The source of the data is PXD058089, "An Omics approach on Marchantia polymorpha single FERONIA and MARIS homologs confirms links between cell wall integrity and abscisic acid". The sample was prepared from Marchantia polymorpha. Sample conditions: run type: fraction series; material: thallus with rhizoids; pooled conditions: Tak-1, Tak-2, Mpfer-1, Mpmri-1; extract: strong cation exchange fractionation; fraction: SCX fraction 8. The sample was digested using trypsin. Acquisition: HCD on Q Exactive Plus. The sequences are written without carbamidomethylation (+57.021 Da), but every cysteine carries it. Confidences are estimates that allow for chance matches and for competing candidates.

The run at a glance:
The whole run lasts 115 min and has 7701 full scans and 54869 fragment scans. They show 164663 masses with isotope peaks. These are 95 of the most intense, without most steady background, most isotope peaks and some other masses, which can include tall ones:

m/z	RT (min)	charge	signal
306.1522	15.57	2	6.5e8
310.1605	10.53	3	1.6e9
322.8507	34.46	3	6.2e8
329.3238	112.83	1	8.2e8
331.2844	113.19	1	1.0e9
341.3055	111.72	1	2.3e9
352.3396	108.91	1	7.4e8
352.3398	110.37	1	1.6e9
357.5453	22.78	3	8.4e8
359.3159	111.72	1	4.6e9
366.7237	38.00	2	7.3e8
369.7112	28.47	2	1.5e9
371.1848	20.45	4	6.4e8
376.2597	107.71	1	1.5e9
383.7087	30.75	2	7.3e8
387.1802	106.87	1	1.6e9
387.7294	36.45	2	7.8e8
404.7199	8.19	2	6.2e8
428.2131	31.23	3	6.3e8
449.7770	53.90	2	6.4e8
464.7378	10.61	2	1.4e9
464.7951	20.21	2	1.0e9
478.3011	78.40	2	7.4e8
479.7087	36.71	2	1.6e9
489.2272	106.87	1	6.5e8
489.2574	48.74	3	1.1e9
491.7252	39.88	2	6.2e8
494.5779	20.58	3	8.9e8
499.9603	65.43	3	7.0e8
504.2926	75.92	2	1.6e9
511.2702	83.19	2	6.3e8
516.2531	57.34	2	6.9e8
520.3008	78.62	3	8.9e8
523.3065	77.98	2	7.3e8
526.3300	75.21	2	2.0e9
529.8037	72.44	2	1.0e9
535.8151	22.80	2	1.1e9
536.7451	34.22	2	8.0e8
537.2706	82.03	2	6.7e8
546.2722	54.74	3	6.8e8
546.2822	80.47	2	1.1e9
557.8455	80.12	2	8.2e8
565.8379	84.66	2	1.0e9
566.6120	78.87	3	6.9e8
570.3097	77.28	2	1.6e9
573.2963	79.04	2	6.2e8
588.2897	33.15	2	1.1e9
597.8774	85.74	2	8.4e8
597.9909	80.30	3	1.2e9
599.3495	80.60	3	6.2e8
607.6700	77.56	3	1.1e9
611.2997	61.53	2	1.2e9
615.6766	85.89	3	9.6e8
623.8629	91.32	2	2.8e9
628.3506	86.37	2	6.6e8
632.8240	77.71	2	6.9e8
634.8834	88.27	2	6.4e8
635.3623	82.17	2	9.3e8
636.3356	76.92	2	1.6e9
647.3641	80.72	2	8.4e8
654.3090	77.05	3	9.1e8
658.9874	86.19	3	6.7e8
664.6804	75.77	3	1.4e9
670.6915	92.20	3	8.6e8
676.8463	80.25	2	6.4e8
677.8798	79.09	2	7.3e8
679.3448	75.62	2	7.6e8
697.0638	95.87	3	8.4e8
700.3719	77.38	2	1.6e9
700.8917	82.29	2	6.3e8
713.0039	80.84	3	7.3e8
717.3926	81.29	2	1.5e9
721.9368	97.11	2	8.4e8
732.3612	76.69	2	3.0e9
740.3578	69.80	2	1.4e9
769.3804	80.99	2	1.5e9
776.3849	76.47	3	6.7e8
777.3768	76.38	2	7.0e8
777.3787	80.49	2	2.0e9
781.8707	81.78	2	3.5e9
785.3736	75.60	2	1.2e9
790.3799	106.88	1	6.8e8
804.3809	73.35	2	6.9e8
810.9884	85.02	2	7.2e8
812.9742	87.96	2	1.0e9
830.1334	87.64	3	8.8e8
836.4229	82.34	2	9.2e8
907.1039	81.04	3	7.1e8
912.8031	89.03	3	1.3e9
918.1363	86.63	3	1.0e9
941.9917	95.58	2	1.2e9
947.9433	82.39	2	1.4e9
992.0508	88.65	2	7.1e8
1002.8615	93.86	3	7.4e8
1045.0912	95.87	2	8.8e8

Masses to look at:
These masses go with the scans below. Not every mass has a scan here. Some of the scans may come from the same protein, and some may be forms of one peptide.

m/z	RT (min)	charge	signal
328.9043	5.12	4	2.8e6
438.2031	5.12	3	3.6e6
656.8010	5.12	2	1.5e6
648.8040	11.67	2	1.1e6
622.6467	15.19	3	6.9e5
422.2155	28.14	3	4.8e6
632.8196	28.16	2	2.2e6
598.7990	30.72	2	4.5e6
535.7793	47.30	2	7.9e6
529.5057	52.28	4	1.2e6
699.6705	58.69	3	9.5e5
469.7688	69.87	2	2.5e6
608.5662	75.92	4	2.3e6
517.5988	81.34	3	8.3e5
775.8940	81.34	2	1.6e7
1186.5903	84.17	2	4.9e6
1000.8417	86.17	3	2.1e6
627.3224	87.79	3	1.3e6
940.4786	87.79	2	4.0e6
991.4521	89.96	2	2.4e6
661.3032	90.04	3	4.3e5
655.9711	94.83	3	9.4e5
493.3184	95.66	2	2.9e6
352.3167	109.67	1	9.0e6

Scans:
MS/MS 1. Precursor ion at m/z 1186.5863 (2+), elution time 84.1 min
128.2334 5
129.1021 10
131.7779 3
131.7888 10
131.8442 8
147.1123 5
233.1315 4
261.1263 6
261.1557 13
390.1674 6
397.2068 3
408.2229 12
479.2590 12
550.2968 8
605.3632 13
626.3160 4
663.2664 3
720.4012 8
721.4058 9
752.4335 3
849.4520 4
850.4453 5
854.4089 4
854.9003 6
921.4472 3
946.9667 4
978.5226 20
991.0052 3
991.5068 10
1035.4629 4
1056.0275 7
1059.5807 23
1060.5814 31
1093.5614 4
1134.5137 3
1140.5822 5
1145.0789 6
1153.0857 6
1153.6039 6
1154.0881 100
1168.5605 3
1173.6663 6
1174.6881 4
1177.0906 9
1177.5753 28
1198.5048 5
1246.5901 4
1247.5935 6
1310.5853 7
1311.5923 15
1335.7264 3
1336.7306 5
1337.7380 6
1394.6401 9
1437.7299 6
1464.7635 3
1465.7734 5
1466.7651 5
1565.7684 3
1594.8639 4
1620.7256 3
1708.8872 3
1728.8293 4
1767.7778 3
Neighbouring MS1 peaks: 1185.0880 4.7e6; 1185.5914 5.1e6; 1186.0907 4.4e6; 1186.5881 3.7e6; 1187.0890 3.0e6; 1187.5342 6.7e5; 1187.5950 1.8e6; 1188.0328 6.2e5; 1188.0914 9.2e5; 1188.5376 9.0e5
What each peak is: 147.1123 -> y1; 605.3632 -> y5; 752.4335 -> y6; 978.5226 -> y8; 1093.5614 -> y9; 1437.7299 -> y12; 1565.7684 -> y13; 1728.8293 -> y14; 1394.6401 -> b12; 1620.7256 -> b14; 1767.7778 -> b15; 129.1021 -> y1-H2O; 626.3160 -> b6-H2O; 1134.5137 -> b10-NH3; 1177.5753 -> p-H2O^2+
ID: ESSLNLYQSEKDPEFPTFLK
Match probability: 90%
Protein: Aldehyde oxidase (MARPO_0013s0153, A0A2R6XIL4)

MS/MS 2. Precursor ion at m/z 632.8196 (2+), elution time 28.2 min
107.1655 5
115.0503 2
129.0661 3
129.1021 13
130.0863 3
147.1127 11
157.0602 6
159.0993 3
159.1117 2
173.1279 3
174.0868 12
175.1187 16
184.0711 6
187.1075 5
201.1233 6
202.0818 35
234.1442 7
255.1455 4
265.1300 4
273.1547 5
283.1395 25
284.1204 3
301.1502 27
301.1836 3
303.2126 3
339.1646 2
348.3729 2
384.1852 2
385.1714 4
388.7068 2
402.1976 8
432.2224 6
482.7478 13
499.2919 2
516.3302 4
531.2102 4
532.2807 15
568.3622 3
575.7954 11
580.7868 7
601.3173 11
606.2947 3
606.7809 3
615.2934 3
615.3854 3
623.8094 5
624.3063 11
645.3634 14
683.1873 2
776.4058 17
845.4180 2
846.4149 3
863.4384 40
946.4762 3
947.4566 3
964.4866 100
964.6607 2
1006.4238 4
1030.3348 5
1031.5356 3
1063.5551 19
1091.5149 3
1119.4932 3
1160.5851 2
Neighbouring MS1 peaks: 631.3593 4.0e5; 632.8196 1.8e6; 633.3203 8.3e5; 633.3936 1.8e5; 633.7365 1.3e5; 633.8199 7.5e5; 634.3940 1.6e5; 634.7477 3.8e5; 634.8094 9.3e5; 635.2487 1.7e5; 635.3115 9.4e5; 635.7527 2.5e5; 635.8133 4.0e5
What each peak is: 175.1187 -> y1; 303.2126 -> y2; 645.3634 -> y5; 776.4058 -> y6; 388.7068 -> y6^2+; 863.4384 -> y7; 432.2224 -> y7^2+; 964.4866 -> y8; 482.7478 -> y8^2+; 1063.5551 -> y9; 532.2807 -> y9^2+; 575.7954 -> y10^2+; 202.0818 -> b2; 301.1502 -> b3; 402.1976 -> b4; 846.4149 -> y7-NH3; 946.4762 -> y8-H2O; 947.4566 -> y8-NH3; 184.0711 -> b2-H2O; 283.1395 -> b3-H2O; 284.1204 -> b3-NH3; 384.1852 -> b4-H2O; 385.1714 -> b4-NH3; 174.0868 -> a2; 273.1547 -> a3; 623.8094 -> p-H2O^2+; 624.3063 -> p-NH3^2+; 159.1117 -> internal SV-CO; 173.1279 -> internal VT-CO; 187.1075 -> internal SV; 201.1233 -> internal VT
ID: NSVTSMENVKR
Match probability: 99%
Protein: Aldehyde oxidase (MARPO_0013s0153, A0A2R6XIL4)

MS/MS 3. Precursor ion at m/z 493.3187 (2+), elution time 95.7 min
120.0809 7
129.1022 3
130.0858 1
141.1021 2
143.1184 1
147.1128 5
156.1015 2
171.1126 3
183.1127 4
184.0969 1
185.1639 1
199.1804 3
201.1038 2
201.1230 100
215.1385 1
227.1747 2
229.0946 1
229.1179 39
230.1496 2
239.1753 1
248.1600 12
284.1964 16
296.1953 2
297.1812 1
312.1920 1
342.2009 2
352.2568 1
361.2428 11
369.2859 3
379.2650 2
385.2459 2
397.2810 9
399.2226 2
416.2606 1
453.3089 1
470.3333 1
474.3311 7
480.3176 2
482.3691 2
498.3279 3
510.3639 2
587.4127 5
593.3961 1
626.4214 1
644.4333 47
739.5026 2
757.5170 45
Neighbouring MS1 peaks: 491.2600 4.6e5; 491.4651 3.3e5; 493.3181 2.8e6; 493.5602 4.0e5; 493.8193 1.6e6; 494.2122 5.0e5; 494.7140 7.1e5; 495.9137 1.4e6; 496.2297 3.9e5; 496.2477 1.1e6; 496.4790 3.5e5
What each peak is: 147.1128 -> y1; 248.1600 -> y2; 361.2428 -> y3; 474.3311 -> y4; 587.4127 -> y5; 644.4333 -> y6; 757.5170 -> y7; 379.2650 -> y7^2+; 229.1179 -> b2; 342.2009 -> b3; 399.2226 -> b4; 129.1022 -> y1-H2O; 130.0858 -> y1-NH3; 230.1496 -> y2-H2O; 626.4214 -> y6-H2O; 739.5026 -> y7-H2O; 201.1230 -> a2; 143.1184 -> internal LG-CO; 171.1126 -> internal LG; 199.1804 -> internal LL-CO; 215.1385 -> internal LT; 227.1747 -> internal LL; 284.1964 -> internal LLG; 397.2810 -> internal LLGL
ID: DLLGLLLTK
Match probability: 99%
Protein: Aldehyde oxidase (MARPO_0013s0153, A0A2R6XIL4)

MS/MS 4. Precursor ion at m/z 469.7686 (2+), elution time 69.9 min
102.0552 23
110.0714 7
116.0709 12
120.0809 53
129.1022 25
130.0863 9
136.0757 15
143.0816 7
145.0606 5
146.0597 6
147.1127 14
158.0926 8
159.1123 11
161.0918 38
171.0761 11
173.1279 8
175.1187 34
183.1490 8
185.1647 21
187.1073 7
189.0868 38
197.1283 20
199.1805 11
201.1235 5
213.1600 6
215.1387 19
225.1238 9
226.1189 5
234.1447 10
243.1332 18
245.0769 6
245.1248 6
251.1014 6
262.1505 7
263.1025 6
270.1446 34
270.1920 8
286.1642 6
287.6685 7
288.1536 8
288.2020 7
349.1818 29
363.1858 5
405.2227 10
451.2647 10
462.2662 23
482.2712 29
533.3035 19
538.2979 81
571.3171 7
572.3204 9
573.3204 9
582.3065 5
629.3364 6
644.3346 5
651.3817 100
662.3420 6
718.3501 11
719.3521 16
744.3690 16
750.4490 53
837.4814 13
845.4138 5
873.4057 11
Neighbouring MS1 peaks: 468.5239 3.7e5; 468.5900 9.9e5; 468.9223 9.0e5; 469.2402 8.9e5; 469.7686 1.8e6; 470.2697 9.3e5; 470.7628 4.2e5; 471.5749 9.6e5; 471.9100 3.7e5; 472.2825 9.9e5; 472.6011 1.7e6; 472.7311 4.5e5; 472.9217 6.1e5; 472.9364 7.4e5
What each peak is: 175.1187 -> y1; 288.2020 -> y2; 451.2647 -> y3; 538.2979 -> y4; 651.3817 -> y5; 750.4490 -> y6; 837.4814 -> y7; 189.0868 -> b2; 288.1536 -> b3; 158.0926 -> y1-NH3; 171.0761 -> b2-H2O; 270.1446 -> b3-H2O; 161.0918 -> a2; 159.1123 -> internal SV-CO; 173.1279 -> internal LS-CO; 185.1647 -> internal VL-CO; 187.1073 -> internal SV; 201.1235 -> internal LS; 213.1600 -> internal VL; 251.1014 -> internal SY; 136.0757 -> imm Y
ID: TSVLSYIR
Match probability: 99%
Protein: Aldehyde oxidase (MARPO_0013s0153, A0A2R6XIL4)
Another precursor seems to contribute: RLPDFDEALSSR, 3+, precursor 469.24. Ions: 262.1505 -> y2; 270.1920 -> b2; 349.1818 -> y3; 462.2662 -> y4; 482.2712 -> b4; 533.3035 -> y5; 629.3364 -> b5; 662.3420 -> y6; 744.3690 -> b6; 873.4057 -> b7

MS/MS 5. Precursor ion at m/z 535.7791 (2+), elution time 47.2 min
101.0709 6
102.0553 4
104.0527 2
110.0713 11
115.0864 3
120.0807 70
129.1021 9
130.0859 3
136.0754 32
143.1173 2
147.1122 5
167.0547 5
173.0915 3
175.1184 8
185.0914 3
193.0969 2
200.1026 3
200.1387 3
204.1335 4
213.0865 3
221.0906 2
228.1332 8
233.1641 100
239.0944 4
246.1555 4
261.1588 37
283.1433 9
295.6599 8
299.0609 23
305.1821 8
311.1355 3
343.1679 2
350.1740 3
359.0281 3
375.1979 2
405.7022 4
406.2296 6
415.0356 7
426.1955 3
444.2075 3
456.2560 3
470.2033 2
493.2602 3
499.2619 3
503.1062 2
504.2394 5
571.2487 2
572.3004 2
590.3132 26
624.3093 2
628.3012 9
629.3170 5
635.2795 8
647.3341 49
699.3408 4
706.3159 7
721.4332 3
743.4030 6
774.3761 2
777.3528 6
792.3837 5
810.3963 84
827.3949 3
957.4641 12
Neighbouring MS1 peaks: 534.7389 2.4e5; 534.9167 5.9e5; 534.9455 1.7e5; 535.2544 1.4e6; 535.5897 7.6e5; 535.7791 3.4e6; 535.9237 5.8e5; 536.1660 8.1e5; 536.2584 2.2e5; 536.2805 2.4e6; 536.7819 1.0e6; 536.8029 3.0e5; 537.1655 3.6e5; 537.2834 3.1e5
What each peak is: 147.1122 -> y1; 204.1335 -> y2; 305.1821 -> y3; 406.2296 -> y4; 493.2602 -> y5; 590.3132 -> y6; 295.6599 -> y6^2+; 647.3341 -> y7; 810.3963 -> y8; 405.7022 -> y8^2+; 957.4641 -> y9; 261.1588 -> b2; 129.1021 -> y1-H2O; 130.0859 -> y1-NH3; 572.3004 -> y6-H2O; 629.3170 -> y7-H2O; 792.3837 -> y8-H2O; 233.1641 -> a2; 185.0914 -> internal PS; 193.0969 -> internal YG-CO; 221.0906 -> internal YG; 283.1433 -> internal FY-CO; 311.1355 -> internal FY; 444.2075 -> internal PSTTG; 120.0807 -> imm F; 136.0754 -> imm Y
ID: LFYGPSTTGK
Match probability: 99%
Protein: Aldehyde oxidase (MARPO_0013s0153, A0A2R6XIL4)

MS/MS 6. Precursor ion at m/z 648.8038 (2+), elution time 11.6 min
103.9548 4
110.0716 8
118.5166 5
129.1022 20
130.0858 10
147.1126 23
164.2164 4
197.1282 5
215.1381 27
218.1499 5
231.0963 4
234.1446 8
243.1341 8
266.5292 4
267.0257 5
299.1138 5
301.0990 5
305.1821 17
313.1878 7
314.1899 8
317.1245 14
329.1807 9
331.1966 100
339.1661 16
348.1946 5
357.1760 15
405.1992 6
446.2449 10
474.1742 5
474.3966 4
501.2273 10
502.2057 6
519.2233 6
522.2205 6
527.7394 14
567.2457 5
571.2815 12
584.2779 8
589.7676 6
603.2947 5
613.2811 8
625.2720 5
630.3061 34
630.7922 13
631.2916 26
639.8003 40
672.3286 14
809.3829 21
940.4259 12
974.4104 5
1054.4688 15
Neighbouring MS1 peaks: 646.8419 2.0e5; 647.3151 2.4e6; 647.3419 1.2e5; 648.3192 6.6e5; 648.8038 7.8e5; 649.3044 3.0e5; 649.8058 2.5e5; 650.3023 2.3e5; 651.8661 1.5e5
What each peak is: 147.1126 -> y1; 218.1499 -> y2; 305.1821 -> y3; 571.2815 -> y5; 672.3286 -> y6; 809.3829 -> y7; 405.1992 -> y7^2+; 940.4259 -> y8; 1054.4688 -> y9; 527.7394 -> y9^2+; 584.2779 -> y10^2+; 243.1341 -> b2; 357.1760 -> b3; 625.2720 -> b5; 129.1022 -> y1-H2O; 130.0858 -> y1-NH3; 519.2233 -> y9-NH3^2+; 339.1661 -> b3-H2O; 974.4104 -> b8-H2O; 215.1381 -> a2; 329.1807 -> a3; 639.8003 -> p-H2O^2+; 110.0716 -> imm H
ID: EINMHTHESAK
Match probability: 99%
Protein: Aldehyde oxidase (MARPO_0013s0153, A0A2R6XIL4)

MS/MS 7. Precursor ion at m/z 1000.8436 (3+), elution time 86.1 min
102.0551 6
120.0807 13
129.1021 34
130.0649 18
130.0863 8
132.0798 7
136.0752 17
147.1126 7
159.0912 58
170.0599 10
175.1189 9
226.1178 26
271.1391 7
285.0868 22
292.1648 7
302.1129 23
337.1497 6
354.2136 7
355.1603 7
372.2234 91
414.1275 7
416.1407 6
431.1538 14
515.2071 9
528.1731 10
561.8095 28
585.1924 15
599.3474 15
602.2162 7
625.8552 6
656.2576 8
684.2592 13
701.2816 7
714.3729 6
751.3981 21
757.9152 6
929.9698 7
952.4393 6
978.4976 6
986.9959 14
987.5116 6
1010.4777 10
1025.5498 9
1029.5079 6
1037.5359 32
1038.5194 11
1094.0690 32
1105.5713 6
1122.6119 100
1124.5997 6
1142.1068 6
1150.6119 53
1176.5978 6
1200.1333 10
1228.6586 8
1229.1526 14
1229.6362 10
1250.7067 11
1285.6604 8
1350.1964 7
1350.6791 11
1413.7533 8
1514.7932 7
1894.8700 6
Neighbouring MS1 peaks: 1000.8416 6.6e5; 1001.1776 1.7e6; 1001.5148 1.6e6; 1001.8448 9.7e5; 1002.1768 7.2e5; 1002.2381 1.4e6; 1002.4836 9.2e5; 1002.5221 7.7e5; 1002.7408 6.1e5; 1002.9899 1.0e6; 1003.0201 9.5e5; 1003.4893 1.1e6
What each peak is: 147.1126 -> y1; 372.2234 -> y3; 599.3474 -> y5; 714.3729 -> y6; 1025.5498 -> y9; 1122.6119 -> y10; 561.8095 -> y10^2+; 1250.7067 -> y11; 625.8552 -> y11^2+; 1413.7533 -> y12; 1514.7932 -> y13; 757.9152 -> y13^2+; 929.9698 -> y16^2+; 986.9959 -> y17^2+; 1037.5359 -> y18^2+; 1094.0690 -> y19^2+; 1150.6119 -> y20^2+; 1200.1333 -> y21^2+; 1228.6586 -> y22^2+; 1285.6604 -> y23^2+; 1350.1964 -> y24^2+; 302.1129 -> b2; 431.1538 -> b3; 602.2162 -> b5; 701.2816 -> b6; 129.1021 -> y1-H2O; 130.0863 -> y1-NH3; 354.2136 -> y3-H2O; 1105.5713 -> y10-NH3; 978.4976 -> y17-NH3^2+; 1142.1068 -> y20-NH3^2+; 528.1731 -> b4-NH3; 585.1924 -> b5-NH3; 684.2592 -> b6-NH3; 1010.4777 -> b9-H2O; 226.1178 -> internal PQ; 271.1391 -> internal NGV; 292.1648 -> internal YK; 416.1407 -> internal DENG; 102.0551 -> imm E; 136.0752 -> imm Y; 159.0912 -> imm W; 1229.1526 -> y22^2+ iso1
ID: WDENGVLLTNGTWTYKPPTIDNIPQK
Match probability: 99%
Protein: Aldehyde oxidase (MARPO_0013s0153, A0A2R6XIL4)

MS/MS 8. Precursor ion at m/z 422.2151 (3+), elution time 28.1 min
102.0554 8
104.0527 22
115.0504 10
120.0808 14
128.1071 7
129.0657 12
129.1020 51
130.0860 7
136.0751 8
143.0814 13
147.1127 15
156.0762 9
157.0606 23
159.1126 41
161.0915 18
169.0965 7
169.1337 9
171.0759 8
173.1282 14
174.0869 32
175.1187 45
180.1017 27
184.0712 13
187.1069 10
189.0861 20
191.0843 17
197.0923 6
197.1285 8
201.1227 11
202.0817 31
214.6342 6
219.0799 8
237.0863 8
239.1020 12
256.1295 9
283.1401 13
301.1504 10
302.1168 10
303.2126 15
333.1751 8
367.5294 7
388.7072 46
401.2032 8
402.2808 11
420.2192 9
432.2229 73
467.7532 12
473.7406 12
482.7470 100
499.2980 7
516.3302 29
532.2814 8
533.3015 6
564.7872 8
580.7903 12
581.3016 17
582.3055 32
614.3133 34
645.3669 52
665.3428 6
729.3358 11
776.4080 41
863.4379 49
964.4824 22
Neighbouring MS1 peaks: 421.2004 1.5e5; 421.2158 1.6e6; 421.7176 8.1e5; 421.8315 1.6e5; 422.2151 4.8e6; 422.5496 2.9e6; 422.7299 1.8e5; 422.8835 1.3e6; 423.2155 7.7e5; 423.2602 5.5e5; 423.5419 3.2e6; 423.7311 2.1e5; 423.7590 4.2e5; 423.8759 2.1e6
The same neutral mass as scan 2, at another charge and at about the same time. The peaks in common include scan 2's y5, y6, y6^2+, y7, y7^2+, y8, y8^2+ and y9^2+.
What each peak is: 175.1187 -> y1; 303.2126 -> y2; 402.2808 -> y3; 645.3669 -> y5; 776.4080 -> y6; 388.7072 -> y6^2+; 863.4379 -> y7; 432.2229 -> y7^2+; 964.4824 -> y8; 482.7470 -> y8^2+; 532.2814 -> y9^2+; 202.0817 -> b2; 301.1504 -> b3; 499.2980 -> y4-NH3; 473.7406 -> y8-H2O^2+; 184.0712 -> b2-H2O; 283.1401 -> b3-H2O; 174.0869 -> a2; 159.1126 -> internal SV-CO; 161.0915 -> internal TS-CO; 169.0965 -> internal SV-H2O; 171.0759 -> internal TS-H2O; 173.1282 -> internal VT-CO; 187.1069 -> internal SV; 189.0861 -> internal TS; 191.0843 -> internal SM-CO; 201.1227 -> internal VT; 219.0799 -> internal SM; 102.0554 -> imm E; 104.0527 -> imm M
ID: NSVTSMENVKR
Match probability: 99%
Protein: Aldehyde oxidase (MARPO_0013s0153, A0A2R6XIL4)

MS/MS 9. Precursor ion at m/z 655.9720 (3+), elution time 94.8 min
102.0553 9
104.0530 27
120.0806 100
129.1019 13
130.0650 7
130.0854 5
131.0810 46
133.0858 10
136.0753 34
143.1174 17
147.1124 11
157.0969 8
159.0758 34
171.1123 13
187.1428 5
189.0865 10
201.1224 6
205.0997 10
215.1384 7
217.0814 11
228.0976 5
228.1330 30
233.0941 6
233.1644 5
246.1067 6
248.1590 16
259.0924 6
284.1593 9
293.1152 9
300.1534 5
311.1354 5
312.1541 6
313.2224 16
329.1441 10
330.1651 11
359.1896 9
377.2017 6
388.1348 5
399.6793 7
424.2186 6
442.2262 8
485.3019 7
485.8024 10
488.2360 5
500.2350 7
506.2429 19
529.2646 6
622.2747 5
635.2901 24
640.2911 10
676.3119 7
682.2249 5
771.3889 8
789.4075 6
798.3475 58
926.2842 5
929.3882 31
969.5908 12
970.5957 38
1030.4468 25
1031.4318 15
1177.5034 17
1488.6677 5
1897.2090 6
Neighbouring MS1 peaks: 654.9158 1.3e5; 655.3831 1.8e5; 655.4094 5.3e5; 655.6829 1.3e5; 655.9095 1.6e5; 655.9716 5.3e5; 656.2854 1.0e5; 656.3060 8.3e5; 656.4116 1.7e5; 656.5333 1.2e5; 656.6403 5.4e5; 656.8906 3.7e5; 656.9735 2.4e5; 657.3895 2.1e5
What each peak is: 147.1124 -> y1; 248.1590 -> y2; 377.2017 -> y3; 506.2429 -> y4; 635.2901 -> y5; 798.3475 -> y6; 399.6793 -> y6^2+; 929.3882 -> y7; 1177.5034 -> y9; 159.0758 -> b2; 246.1067 -> b3; 676.3119 -> b7; 129.1019 -> y1-H2O; 130.0854 -> y1-NH3; 359.1896 -> y3-H2O; 488.2360 -> y4-H2O; 228.0976 -> b3-H2O; 329.1441 -> b4-H2O; 442.2262 -> b5-H2O; 529.2646 -> b6-H2O; 771.3889 -> b8-H2O; 131.0810 -> a2; 187.1428 -> internal TL-CO; 189.0865 -> internal ST; 201.1224 -> internal LS; 205.0997 -> internal TM-CO; 215.1384 -> internal TL; 217.0814 -> internal SE; 233.0941 -> internal TM; 259.0924 -> internal EE; 312.1541 -> internal LSE-H2O; 330.1651 -> internal LSE; 388.1348 -> internal EEE; 102.0553 -> imm E; 104.0530 -> imm M; 120.0806 -> imm F; 136.0753 -> imm Y
ID: SASTLSELFTMYEEETK
Match probability: 99%
Protein: Aldehyde oxidase (MARPO_0013s0153, A0A2R6XIL4)

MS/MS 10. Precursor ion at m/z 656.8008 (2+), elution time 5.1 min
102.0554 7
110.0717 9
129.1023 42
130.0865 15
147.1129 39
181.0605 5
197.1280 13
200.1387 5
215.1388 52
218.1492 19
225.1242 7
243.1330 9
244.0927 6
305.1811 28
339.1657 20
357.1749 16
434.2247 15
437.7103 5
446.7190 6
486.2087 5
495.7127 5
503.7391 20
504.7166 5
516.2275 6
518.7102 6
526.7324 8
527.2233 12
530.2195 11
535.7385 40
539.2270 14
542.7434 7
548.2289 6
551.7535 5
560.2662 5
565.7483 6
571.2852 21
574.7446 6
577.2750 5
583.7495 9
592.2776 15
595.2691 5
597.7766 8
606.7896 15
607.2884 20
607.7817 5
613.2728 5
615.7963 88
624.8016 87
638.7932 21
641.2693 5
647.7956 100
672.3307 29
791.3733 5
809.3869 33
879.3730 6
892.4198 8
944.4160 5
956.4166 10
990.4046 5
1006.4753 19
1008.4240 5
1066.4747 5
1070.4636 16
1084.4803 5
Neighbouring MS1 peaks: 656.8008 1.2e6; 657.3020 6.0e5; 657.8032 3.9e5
Against scan 6, this peptide measures about 15.99 Da heavier. The peaks in common include that scan's b2, b3, y1, y2, y3, y5, y6 and y7. Moved by the same mass, divided by the ion's charge: scan 6's b5 to 641.2693, y8 to 956.4166, y9 to 1070.4636, y9^2+ to 535.7385, y10^2+ to 592.2776.
What each peak is: 147.1129 -> y1; 218.1492 -> y2; 305.1811 -> y3; 434.2247 -> y4; 571.2852 -> y5; 672.3307 -> y6; 809.3869 -> y7; 956.4166 -> y8; 1070.4636 -> y9; 535.7385 -> y9^2+; 592.2776 -> y10^2+; 243.1330 -> b2; 357.1749 -> b3; 641.2693 -> b5; 879.3730 -> b7; 1008.4240 -> b8; 504.7166 -> b8^2+; 548.2289 -> b9^2+; 583.7495 -> b10^2+; 129.1023 -> y1-H2O; 130.0865 -> y1-NH3; 200.1387 -> y2-H2O; 791.3733 -> y7-H2O; 892.4198 -> y8-CH4SO; 503.7391 -> y9-CH4SO^2+; 526.7324 -> y9-H2O^2+; 527.2233 -> y9-NH3^2+; 225.1242 -> b2-H2O; 339.1657 -> b3-H2O; 486.2087 -> b4-H2O; 577.2750 -> b5-CH4SO; 944.4160 -> b8-CH4SO; 990.4046 -> b8-H2O; 495.7127 -> b8-H2O^2+; 539.2270 -> b9-H2O^2+; 574.7446 -> b10-H2O^2+; 102.0554 -> a1; 215.1388 -> a2; 613.2728 -> a5; 624.8016 -> p-CH4SO^2+; 647.7956 -> p-H2O^2+; 110.0717 -> imm H
ID: EINM[+15.9949]HTHESAK
Match probability: 99%
Protein: Aldehyde oxidase (MARPO_0013s0153, A0A2R6XIL4)

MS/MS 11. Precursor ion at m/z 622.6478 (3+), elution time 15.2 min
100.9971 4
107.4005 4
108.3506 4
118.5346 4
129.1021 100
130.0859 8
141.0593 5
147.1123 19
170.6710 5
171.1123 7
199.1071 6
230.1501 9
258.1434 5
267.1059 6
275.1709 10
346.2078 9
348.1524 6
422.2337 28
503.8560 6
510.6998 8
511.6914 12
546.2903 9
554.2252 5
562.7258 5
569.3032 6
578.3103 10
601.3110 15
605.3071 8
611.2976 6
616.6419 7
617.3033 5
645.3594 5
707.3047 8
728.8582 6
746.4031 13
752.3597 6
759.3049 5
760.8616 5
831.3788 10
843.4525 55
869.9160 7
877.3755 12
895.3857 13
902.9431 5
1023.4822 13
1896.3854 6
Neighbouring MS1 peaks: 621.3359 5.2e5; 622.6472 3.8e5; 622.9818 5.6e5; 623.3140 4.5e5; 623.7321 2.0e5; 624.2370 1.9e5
What each peak is: 147.1123 -> y1; 275.1709 -> y2; 346.2078 -> y3; 546.2903 -> y5; 645.3594 -> y6; 746.4031 -> y7; 843.4525 -> y8; 422.2337 -> y8^2+; 707.3047 -> b7; 895.3857 -> b9; 1023.4822 -> b10; 611.2976 -> b12^2+; 760.8616 -> b15^2+; 129.1021 -> y1-H2O; 130.0859 -> y1-NH3; 258.1434 -> y2-NH3; 199.1071 -> b2-NH3; 877.3755 -> b9-H2O; 752.3597 -> b15-NH3^2+; 616.6419 -> p-H2O^3+; 171.1123 -> internal VA; 230.1501 -> internal TK
ID: KSSM[+15.9949]GAESTKPTVAEAQK
Match probability: 99%
Protein: Aldehyde oxidase (MARPO_0013s0153, A0A2R6XIL4)

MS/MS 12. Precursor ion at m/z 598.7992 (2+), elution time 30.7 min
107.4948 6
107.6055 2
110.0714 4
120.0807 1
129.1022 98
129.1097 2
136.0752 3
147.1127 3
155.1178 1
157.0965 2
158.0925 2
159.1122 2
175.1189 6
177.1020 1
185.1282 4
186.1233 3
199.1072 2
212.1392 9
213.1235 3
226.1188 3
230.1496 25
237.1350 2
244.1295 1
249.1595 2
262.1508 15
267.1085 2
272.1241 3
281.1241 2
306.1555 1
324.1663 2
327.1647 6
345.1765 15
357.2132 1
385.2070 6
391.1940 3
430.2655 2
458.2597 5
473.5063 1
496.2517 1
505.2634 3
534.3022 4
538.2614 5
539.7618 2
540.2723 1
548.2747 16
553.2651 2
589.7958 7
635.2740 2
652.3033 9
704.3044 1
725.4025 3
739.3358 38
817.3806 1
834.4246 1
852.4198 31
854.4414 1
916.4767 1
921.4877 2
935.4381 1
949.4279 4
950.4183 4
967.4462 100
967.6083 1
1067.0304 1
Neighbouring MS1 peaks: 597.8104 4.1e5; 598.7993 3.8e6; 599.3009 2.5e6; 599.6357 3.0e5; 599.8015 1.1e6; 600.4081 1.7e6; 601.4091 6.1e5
What each peak is: 175.1189 -> y1; 262.1508 -> y2; 391.1940 -> y3; 538.2614 -> y4; 652.3033 -> y5; 739.3358 -> y6; 852.4198 -> y7; 967.4462 -> y8; 548.2747 -> y9^2+; 230.1496 -> b2; 345.1765 -> b3; 458.2597 -> b4; 935.4381 -> b8; 158.0925 -> y1-NH3; 635.2740 -> y5-NH3; 949.4279 -> y8-H2O; 950.4183 -> y8-NH3; 539.7618 -> y9-NH3^2+; 212.1392 -> b2-H2O; 213.1235 -> b2-NH3; 327.1647 -> b3-H2O; 430.2655 -> a4; 589.7958 -> p-H2O^2+; 244.1295 -> internal KD; 357.2132 -> internal KDL; 120.0807 -> imm F
ID: TKDLSNFESR
Match probability: 99%
Protein: Aldehyde oxidase (MARPO_0013s0153, A0A2R6XIL4)

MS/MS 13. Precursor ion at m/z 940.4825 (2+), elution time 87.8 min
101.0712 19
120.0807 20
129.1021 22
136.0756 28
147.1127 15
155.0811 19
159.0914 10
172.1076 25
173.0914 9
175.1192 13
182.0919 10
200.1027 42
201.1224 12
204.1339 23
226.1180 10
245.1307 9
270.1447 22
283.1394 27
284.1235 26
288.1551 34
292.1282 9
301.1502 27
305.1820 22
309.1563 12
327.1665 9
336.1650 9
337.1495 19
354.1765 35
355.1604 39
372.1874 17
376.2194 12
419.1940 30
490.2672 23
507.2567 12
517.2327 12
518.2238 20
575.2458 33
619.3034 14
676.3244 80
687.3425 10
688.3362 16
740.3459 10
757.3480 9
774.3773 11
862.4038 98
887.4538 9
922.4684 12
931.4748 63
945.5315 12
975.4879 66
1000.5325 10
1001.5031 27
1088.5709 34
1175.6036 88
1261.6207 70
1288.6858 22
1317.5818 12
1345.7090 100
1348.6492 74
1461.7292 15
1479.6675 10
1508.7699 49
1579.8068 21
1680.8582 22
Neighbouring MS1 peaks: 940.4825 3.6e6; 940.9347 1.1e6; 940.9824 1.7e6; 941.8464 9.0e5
What each peak is: 147.1127 -> y1; 204.1339 -> y2; 305.1820 -> y3; 376.2194 -> y4; 619.3034 -> y6; 676.3244 -> y7; 862.4038 -> y8; 975.4879 -> y9; 1088.5709 -> y10; 1175.6036 -> y11; 1288.6858 -> y12; 1345.7090 -> y13; 1508.7699 -> y14; 1579.8068 -> y15; 1680.8582 -> y16; 200.1027 -> b2; 301.1502 -> b3; 372.1874 -> b4; 129.1021 -> y1-H2O; 288.1551 -> y3-NH3; 182.0919 -> b2-H2O; 283.1394 -> b3-H2O; 284.1235 -> b3-NH3; 354.1765 -> b4-H2O; 355.1604 -> b4-NH3; 518.2238 -> b5-NH3; 575.2458 -> b6-NH3; 687.3425 -> b7-H2O; 774.3773 -> b8-H2O; 887.4538 -> b9-H2O; 101.0712 -> a1; 172.1076 -> a2; 931.4748 -> p-H2O^2+; 155.0811 -> internal AT-H2O; 173.0914 -> internal AT; 201.1224 -> internal LS; 292.1282 -> internal AYG; 136.0756 -> imm Y; 159.0914 -> imm W
ID: QATAYGLSLLWGENATGK
Match probability: 99%
Protein: Aldehyde oxidase (MARPO_0013s0153, A0A2R6XIL4)

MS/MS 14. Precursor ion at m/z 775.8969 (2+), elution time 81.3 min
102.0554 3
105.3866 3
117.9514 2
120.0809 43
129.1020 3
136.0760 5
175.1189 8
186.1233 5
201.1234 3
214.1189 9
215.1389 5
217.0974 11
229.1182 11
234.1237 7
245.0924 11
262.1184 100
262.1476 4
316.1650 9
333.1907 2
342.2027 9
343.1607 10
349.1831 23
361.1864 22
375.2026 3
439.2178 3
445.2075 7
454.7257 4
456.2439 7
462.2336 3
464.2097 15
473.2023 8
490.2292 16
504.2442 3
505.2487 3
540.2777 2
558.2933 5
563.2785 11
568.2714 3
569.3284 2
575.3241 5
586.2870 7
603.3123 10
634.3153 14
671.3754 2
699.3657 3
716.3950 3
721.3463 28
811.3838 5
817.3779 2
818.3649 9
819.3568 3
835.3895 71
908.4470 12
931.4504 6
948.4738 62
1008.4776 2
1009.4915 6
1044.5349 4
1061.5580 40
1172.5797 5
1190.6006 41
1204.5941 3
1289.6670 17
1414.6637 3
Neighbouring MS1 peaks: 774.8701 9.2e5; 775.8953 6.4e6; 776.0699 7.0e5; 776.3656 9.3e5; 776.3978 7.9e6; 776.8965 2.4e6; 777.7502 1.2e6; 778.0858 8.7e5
What each peak is: 175.1189 -> y1; 262.1476 -> y2; 349.1831 -> y3; 464.2097 -> y4; 563.2785 -> y5; 634.3153 -> y6; 721.3463 -> y7; 835.3895 -> y8; 948.4738 -> y9; 1061.5580 -> y10; 1190.6006 -> y11; 1289.6670 -> y12; 262.1184 -> b2; 361.1864 -> b3; 490.2292 -> b4; 603.3123 -> b5; 716.3950 -> b6; 817.3779 -> y8-H2O; 818.3649 -> y8-NH3; 931.4504 -> y9-NH3; 1044.5349 -> y10-NH3; 1172.5797 -> y11-H2O; 245.0924 -> b2-NH3; 473.2023 -> b4-NH3; 586.2870 -> b5-NH3; 699.3657 -> b6-NH3; 234.1237 -> a2; 333.1907 -> a3; 462.2336 -> a4; 186.1233 -> internal NV-CO; 201.1234 -> internal VE-CO; 214.1189 -> internal NV; 229.1182 -> internal VE; 342.2027 -> internal VEL; 343.1607 -> internal NVE; 456.2439 -> internal NVEL; 102.0554 -> imm E; 120.0809 -> imm F
ID: FNVELLNSAVDSSR
Match probability: 99%
Protein: Aldehyde oxidase (MARPO_0013s0153, A0A2R6XIL4)

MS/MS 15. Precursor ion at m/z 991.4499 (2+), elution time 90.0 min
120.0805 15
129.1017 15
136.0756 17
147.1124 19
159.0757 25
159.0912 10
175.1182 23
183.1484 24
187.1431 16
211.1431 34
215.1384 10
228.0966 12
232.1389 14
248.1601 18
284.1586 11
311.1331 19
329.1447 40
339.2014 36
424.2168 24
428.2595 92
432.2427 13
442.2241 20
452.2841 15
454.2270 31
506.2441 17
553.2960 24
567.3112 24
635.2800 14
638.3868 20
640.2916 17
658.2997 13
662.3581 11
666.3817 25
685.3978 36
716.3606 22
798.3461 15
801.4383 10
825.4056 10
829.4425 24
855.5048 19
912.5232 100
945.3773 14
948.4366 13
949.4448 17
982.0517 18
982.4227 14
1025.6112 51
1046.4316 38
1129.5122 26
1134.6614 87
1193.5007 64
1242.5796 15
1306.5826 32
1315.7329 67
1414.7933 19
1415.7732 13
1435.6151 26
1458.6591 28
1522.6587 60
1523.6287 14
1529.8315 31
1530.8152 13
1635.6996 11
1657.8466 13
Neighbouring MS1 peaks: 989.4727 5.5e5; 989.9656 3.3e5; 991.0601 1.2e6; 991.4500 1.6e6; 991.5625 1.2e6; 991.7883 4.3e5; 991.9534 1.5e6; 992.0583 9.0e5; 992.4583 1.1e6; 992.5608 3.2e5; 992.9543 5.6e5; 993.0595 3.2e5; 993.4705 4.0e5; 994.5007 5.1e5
Against scan 9, this peptide measures about 15.99 Da heavier. Shared peaks include scan 9's b2, y1, y2, y4, y5 and y6. Moved by the same mass: scan 9's y7 to 945.3773, y9 to 1193.5007.
What each peak is: 147.1124 -> y1; 248.1601 -> y2; 506.2441 -> y4; 635.2800 -> y5; 798.3461 -> y6; 945.3773 -> y7; 1046.4316 -> y8; 1193.5007 -> y9; 1306.5826 -> y10; 1435.6151 -> y11; 1522.6587 -> y12; 159.0757 -> b2; 129.1017 -> y1-H2O; 1242.5796 -> y10-CH4SO; 1458.6591 -> y12-CH4SO; 228.0966 -> b3-H2O; 329.1447 -> b4-H2O; 442.2241 -> b5-H2O; 658.2997 -> b7-H2O; 120.0805 -> imm F; 136.0756 -> imm Y
ID: SASTLSELFTM[+15.9949]YEEETK
Match probability: 99%
Protein: Aldehyde oxidase (MARPO_0013s0153, A0A2R6XIL4)

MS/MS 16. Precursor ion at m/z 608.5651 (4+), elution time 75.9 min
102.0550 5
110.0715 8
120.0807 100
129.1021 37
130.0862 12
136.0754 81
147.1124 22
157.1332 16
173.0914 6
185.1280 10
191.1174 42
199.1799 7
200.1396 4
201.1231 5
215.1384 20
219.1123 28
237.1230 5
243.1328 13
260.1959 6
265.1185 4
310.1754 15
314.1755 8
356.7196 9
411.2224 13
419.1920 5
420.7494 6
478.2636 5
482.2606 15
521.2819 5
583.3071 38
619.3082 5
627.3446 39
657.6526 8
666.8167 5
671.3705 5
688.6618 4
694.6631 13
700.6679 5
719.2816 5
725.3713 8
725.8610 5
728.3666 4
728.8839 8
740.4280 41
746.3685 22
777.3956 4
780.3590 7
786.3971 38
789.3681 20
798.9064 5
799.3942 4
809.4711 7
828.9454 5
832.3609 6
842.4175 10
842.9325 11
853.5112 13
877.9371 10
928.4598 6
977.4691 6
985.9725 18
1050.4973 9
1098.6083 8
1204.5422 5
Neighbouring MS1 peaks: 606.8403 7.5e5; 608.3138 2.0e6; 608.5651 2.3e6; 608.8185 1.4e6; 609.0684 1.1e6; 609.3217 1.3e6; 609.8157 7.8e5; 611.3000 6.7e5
What each peak is: 147.1124 -> y1; 310.1754 -> y2; 411.2224 -> y3; 482.2606 -> y4; 583.3071 -> y5; 746.3685 -> y6; 1204.5422 -> y10; 666.8167 -> y11^2+; 789.3681 -> y14^2+; 627.3446 -> b5; 314.1755 -> b5^2+; 740.4280 -> b6; 853.5112 -> b7; 1098.6083 -> b10; 671.3705 -> b12^2+; 728.8839 -> b13^2+; 786.3971 -> b14^2+; 842.9325 -> b15^2+; 129.1021 -> y1-H2O; 130.0862 -> y1-NH3; 728.3666 -> y6-H2O; 780.3590 -> y14-H2O^2+; 777.3956 -> b14-H2O^2+; 199.1799 -> a2; 173.0914 -> internal TA; 200.1396 -> internal AK; 201.1231 -> internal LS; 237.1230 -> internal YT-CO; 265.1185 -> internal YT; 102.0550 -> imm E; 136.0754 -> imm Y
ID: ILREDILSSAKDDDLYTATYK via the M+1 peak
Match probability: 99%
Protein: Aldehyde oxidase (MARPO_0013s0153, A0A2R6XIL4)

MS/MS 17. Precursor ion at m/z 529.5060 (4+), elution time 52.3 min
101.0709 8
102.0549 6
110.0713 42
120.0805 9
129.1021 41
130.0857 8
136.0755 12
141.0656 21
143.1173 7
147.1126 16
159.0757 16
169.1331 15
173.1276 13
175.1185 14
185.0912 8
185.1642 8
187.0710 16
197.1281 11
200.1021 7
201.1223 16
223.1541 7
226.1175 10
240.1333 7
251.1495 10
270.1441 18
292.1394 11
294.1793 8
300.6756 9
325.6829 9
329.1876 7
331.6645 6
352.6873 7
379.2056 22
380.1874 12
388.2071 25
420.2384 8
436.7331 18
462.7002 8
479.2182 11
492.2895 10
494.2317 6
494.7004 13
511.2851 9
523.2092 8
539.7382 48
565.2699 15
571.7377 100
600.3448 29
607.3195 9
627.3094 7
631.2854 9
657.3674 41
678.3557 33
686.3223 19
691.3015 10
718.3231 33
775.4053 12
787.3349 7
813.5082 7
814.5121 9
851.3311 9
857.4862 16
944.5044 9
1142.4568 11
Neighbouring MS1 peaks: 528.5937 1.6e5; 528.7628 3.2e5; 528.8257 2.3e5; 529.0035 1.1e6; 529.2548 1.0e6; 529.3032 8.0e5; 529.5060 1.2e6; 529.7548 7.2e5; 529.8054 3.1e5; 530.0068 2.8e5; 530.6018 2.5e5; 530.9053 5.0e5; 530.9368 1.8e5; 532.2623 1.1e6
What each peak is: 147.1126 -> y1; 691.3015 -> y6; 851.3311 -> y7; 494.7004 -> y8^2+; 523.2092 -> y9^2+; 1142.4568 -> y10; 571.7377 -> y10^2+; 718.3231 -> y13^2+; 479.2182 -> y13^3+; 187.0710 -> b2; 565.2699 -> b5; 678.3557 -> b6; 775.4053 -> b7; 388.2071 -> b7^2+; 436.7331 -> b8^2+; 129.1021 -> y1-H2O; 130.0857 -> y1-NH3; 627.3094 -> y6-CH4SO; 787.3349 -> y7-CH4SO; 462.7002 -> y8-CH4SO^2+; 539.7382 -> y10-CH4SO^2+; 686.3223 -> y13-CH4SO^2+; 379.2056 -> b7-H2O^2+; 159.0757 -> a2; 169.1331 -> internal PV-CO; 197.1281 -> internal PV; 223.1541 -> internal HL-CO; 251.1495 -> internal HL; 292.1394 -> internal PGH; 294.1793 -> internal PPV; 492.2895 -> internal LQHL; 494.2317 -> internal DLQH; 101.0709 -> imm Q; 102.0549 -> imm E; 110.0713 -> imm H
ID: ADLQHLPPVPGHCGPENM[+15.9949]K via the M+2 peak
Match probability: 95%
Protein: Aldehyde oxidase (MARPO_0013s0153, A0A2R6XIL4)

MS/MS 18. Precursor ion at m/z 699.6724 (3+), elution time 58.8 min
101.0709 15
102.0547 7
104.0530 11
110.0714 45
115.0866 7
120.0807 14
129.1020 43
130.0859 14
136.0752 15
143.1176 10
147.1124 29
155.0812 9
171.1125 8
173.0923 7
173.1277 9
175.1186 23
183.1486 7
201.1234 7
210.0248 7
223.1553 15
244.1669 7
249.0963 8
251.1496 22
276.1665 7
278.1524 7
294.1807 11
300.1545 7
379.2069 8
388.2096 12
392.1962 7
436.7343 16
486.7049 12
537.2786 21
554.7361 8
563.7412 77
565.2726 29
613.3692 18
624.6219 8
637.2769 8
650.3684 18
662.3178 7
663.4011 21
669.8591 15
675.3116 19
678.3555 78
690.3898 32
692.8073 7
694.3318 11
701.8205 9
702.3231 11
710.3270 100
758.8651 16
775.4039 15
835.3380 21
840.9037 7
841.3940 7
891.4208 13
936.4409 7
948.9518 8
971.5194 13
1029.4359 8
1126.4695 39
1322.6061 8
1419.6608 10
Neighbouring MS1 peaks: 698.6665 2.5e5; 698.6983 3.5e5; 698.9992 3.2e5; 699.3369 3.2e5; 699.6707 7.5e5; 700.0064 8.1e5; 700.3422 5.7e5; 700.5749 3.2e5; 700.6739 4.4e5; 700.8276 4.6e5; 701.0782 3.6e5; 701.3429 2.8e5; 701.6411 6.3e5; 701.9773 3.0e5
What each peak is: 147.1124 -> y1; 278.1524 -> y2; 392.1962 -> y3; 675.3116 -> y6; 835.3380 -> y7; 486.7049 -> y8^2+; 1126.4695 -> y10; 563.7412 -> y10^2+; 1322.6061 -> y12; 1419.6608 -> y13; 710.3270 -> y13^2+; 300.1545 -> b3; 565.2726 -> b5; 678.3555 -> b6; 775.4039 -> b7; 388.2096 -> b7^2+; 436.7343 -> b8^2+; 971.5194 -> b9; 129.1020 -> y1-H2O; 130.0859 -> y1-NH3; 554.7361 -> y10-H2O^2+; 701.8205 -> y13-NH3^2+; 379.2069 -> b7-H2O^2+; 537.2786 -> a5; 155.0812 -> internal PG; 223.1553 -> internal HL-CO; 251.1496 -> internal HL; 294.1807 -> internal PPV; 101.0709 -> imm Q; 102.0547 -> imm E; 104.0530 -> imm M; 110.0714 -> imm H; 702.3231 -> y13-NH3^2+ iso1
ID: ADLQHLPPVPGHCGPENMK
Match probability: 99%
Protein: Aldehyde oxidase (MARPO_0013s0153, A0A2R6XIL4)

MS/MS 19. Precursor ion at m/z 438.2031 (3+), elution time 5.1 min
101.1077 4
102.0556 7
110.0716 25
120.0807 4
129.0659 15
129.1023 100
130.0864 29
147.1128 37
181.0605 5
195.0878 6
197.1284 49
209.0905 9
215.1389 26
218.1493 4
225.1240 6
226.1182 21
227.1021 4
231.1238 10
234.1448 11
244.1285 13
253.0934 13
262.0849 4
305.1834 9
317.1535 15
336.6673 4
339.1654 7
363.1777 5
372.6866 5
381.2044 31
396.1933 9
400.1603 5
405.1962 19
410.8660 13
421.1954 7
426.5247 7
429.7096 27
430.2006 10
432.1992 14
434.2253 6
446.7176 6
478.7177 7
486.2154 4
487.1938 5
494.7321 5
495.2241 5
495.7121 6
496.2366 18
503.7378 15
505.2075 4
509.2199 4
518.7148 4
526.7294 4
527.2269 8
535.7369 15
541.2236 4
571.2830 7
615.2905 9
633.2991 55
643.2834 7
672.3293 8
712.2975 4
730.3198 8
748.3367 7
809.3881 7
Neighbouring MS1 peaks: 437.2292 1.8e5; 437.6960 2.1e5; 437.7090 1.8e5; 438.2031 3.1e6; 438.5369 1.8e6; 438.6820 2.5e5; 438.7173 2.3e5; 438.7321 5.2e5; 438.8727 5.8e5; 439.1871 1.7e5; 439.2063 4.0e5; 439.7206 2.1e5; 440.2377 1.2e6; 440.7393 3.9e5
The same neutral mass as scan 10, in a different charge state and at about the same time. Recurring here: scan 10's y1, y2, y3, y4, y5, y6, y7 and y9^2+.
What each peak is: 147.1128 -> y1; 218.1493 -> y2; 305.1834 -> y3; 434.2253 -> y4; 571.2830 -> y5; 672.3293 -> y6; 336.6673 -> y6^2+; 809.3881 -> y7; 405.1962 -> y7^2+; 478.7177 -> y8^2+; 535.7369 -> y9^2+; 129.1023 -> y1-H2O; 130.0864 -> y1-NH3; 396.1933 -> y7-H2O^2+; 446.7176 -> y8-CH4SO^2+; 503.7378 -> y9-CH4SO^2+; 526.7294 -> y9-H2O^2+; 527.2269 -> y9-NH3^2+; 225.1240 -> b2-H2O; 339.1654 -> b3-H2O; 495.7121 -> b8-H2O^2+; 102.0556 -> a1; 215.1389 -> a2; 432.1992 -> p-H2O^3+; 101.1077 -> imm K; 110.0716 -> imm H
ID: EINM[+15.9949]HTHESAK
Match probability: 99%
Protein: Aldehyde oxidase (MARPO_0013s0153, A0A2R6XIL4)

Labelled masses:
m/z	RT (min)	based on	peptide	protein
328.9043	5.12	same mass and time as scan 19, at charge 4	EINM[+15.9949]HTHESAK	Aldehyde oxidase (A0A2R6XIL4)
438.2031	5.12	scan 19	EINM[+15.9949]HTHESAK	Aldehyde oxidase (A0A2R6XIL4)
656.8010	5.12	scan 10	EINM[+15.9949]HTHESAK	Aldehyde oxidase (A0A2R6XIL4)
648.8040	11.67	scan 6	EINMHTHESAK	Aldehyde oxidase (A0A2R6XIL4)
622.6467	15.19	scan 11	KSSM[+15.9949]GAESTKPTVAEAQK	Aldehyde oxidase (A0A2R6XIL4)
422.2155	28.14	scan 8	NSVTSMENVKR	Aldehyde oxidase (A0A2R6XIL4)
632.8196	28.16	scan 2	NSVTSMENVKR	Aldehyde oxidase (A0A2R6XIL4)
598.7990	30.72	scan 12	TKDLSNFESR	Aldehyde oxidase (A0A2R6XIL4)
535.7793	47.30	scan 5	LFYGPSTTGK	Aldehyde oxidase (A0A2R6XIL4)
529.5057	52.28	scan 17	ADLQHLPPVPGHCGPENM[+15.9949]K via the M+2 peak	Aldehyde oxidase (A0A2R6XIL4)
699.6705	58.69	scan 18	ADLQHLPPVPGHCGPENMK	Aldehyde oxidase (A0A2R6XIL4)
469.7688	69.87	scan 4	TSVLSYIR	Aldehyde oxidase (A0A2R6XIL4)
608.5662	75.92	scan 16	ILREDILSSAKDDDLYTATYK via the M+1 peak	Aldehyde oxidase (A0A2R6XIL4)
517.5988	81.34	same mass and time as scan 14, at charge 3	FNVELLNSAVDSSR	Aldehyde oxidase (A0A2R6XIL4)
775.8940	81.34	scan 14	FNVELLNSAVDSSR	Aldehyde oxidase (A0A2R6XIL4)
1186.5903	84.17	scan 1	ESSLNLYQSEKDPEFPTFLK	Aldehyde oxidase (A0A2R6XIL4)
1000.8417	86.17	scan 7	WDENGVLLTNGTWTYKPPTIDNIPQK	Aldehyde oxidase (A0A2R6XIL4)
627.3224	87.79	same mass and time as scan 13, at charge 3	QATAYGLSLLWGENATGK	Aldehyde oxidase (A0A2R6XIL4)
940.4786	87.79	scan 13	QATAYGLSLLWGENATGK	Aldehyde oxidase (A0A2R6XIL4)
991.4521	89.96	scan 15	SASTLSELFTM[+15.9949]YEEETK	Aldehyde oxidase (A0A2R6XIL4)
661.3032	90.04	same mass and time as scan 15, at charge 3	SASTLSELFTM[+15.9949]YEEETK	Aldehyde oxidase (A0A2R6XIL4)
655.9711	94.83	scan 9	SASTLSELFTMYEEETK	Aldehyde oxidase (A0A2R6XIL4)
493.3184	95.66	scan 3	DLLGLLLTK	Aldehyde oxidase (A0A2R6XIL4)
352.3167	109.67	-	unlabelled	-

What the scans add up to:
- Scans 1, 2, 3, 4, 5, 6, 7, 8, 9, 10, 11, 12, 13, 14, 15, 16, 17, 18 and 19: 14 peptides of Aldehyde oxidase (MARPO_0013s0153, A0A2R6XIL4). These scans cover residues 27-34, 136-153, 198-217, 239-255, 499-519, 971-979, 1038-1058, 1071-1080, 1143-1160, 1313-1352, 1383-1401 and 1411-1421 of its 1440 residues.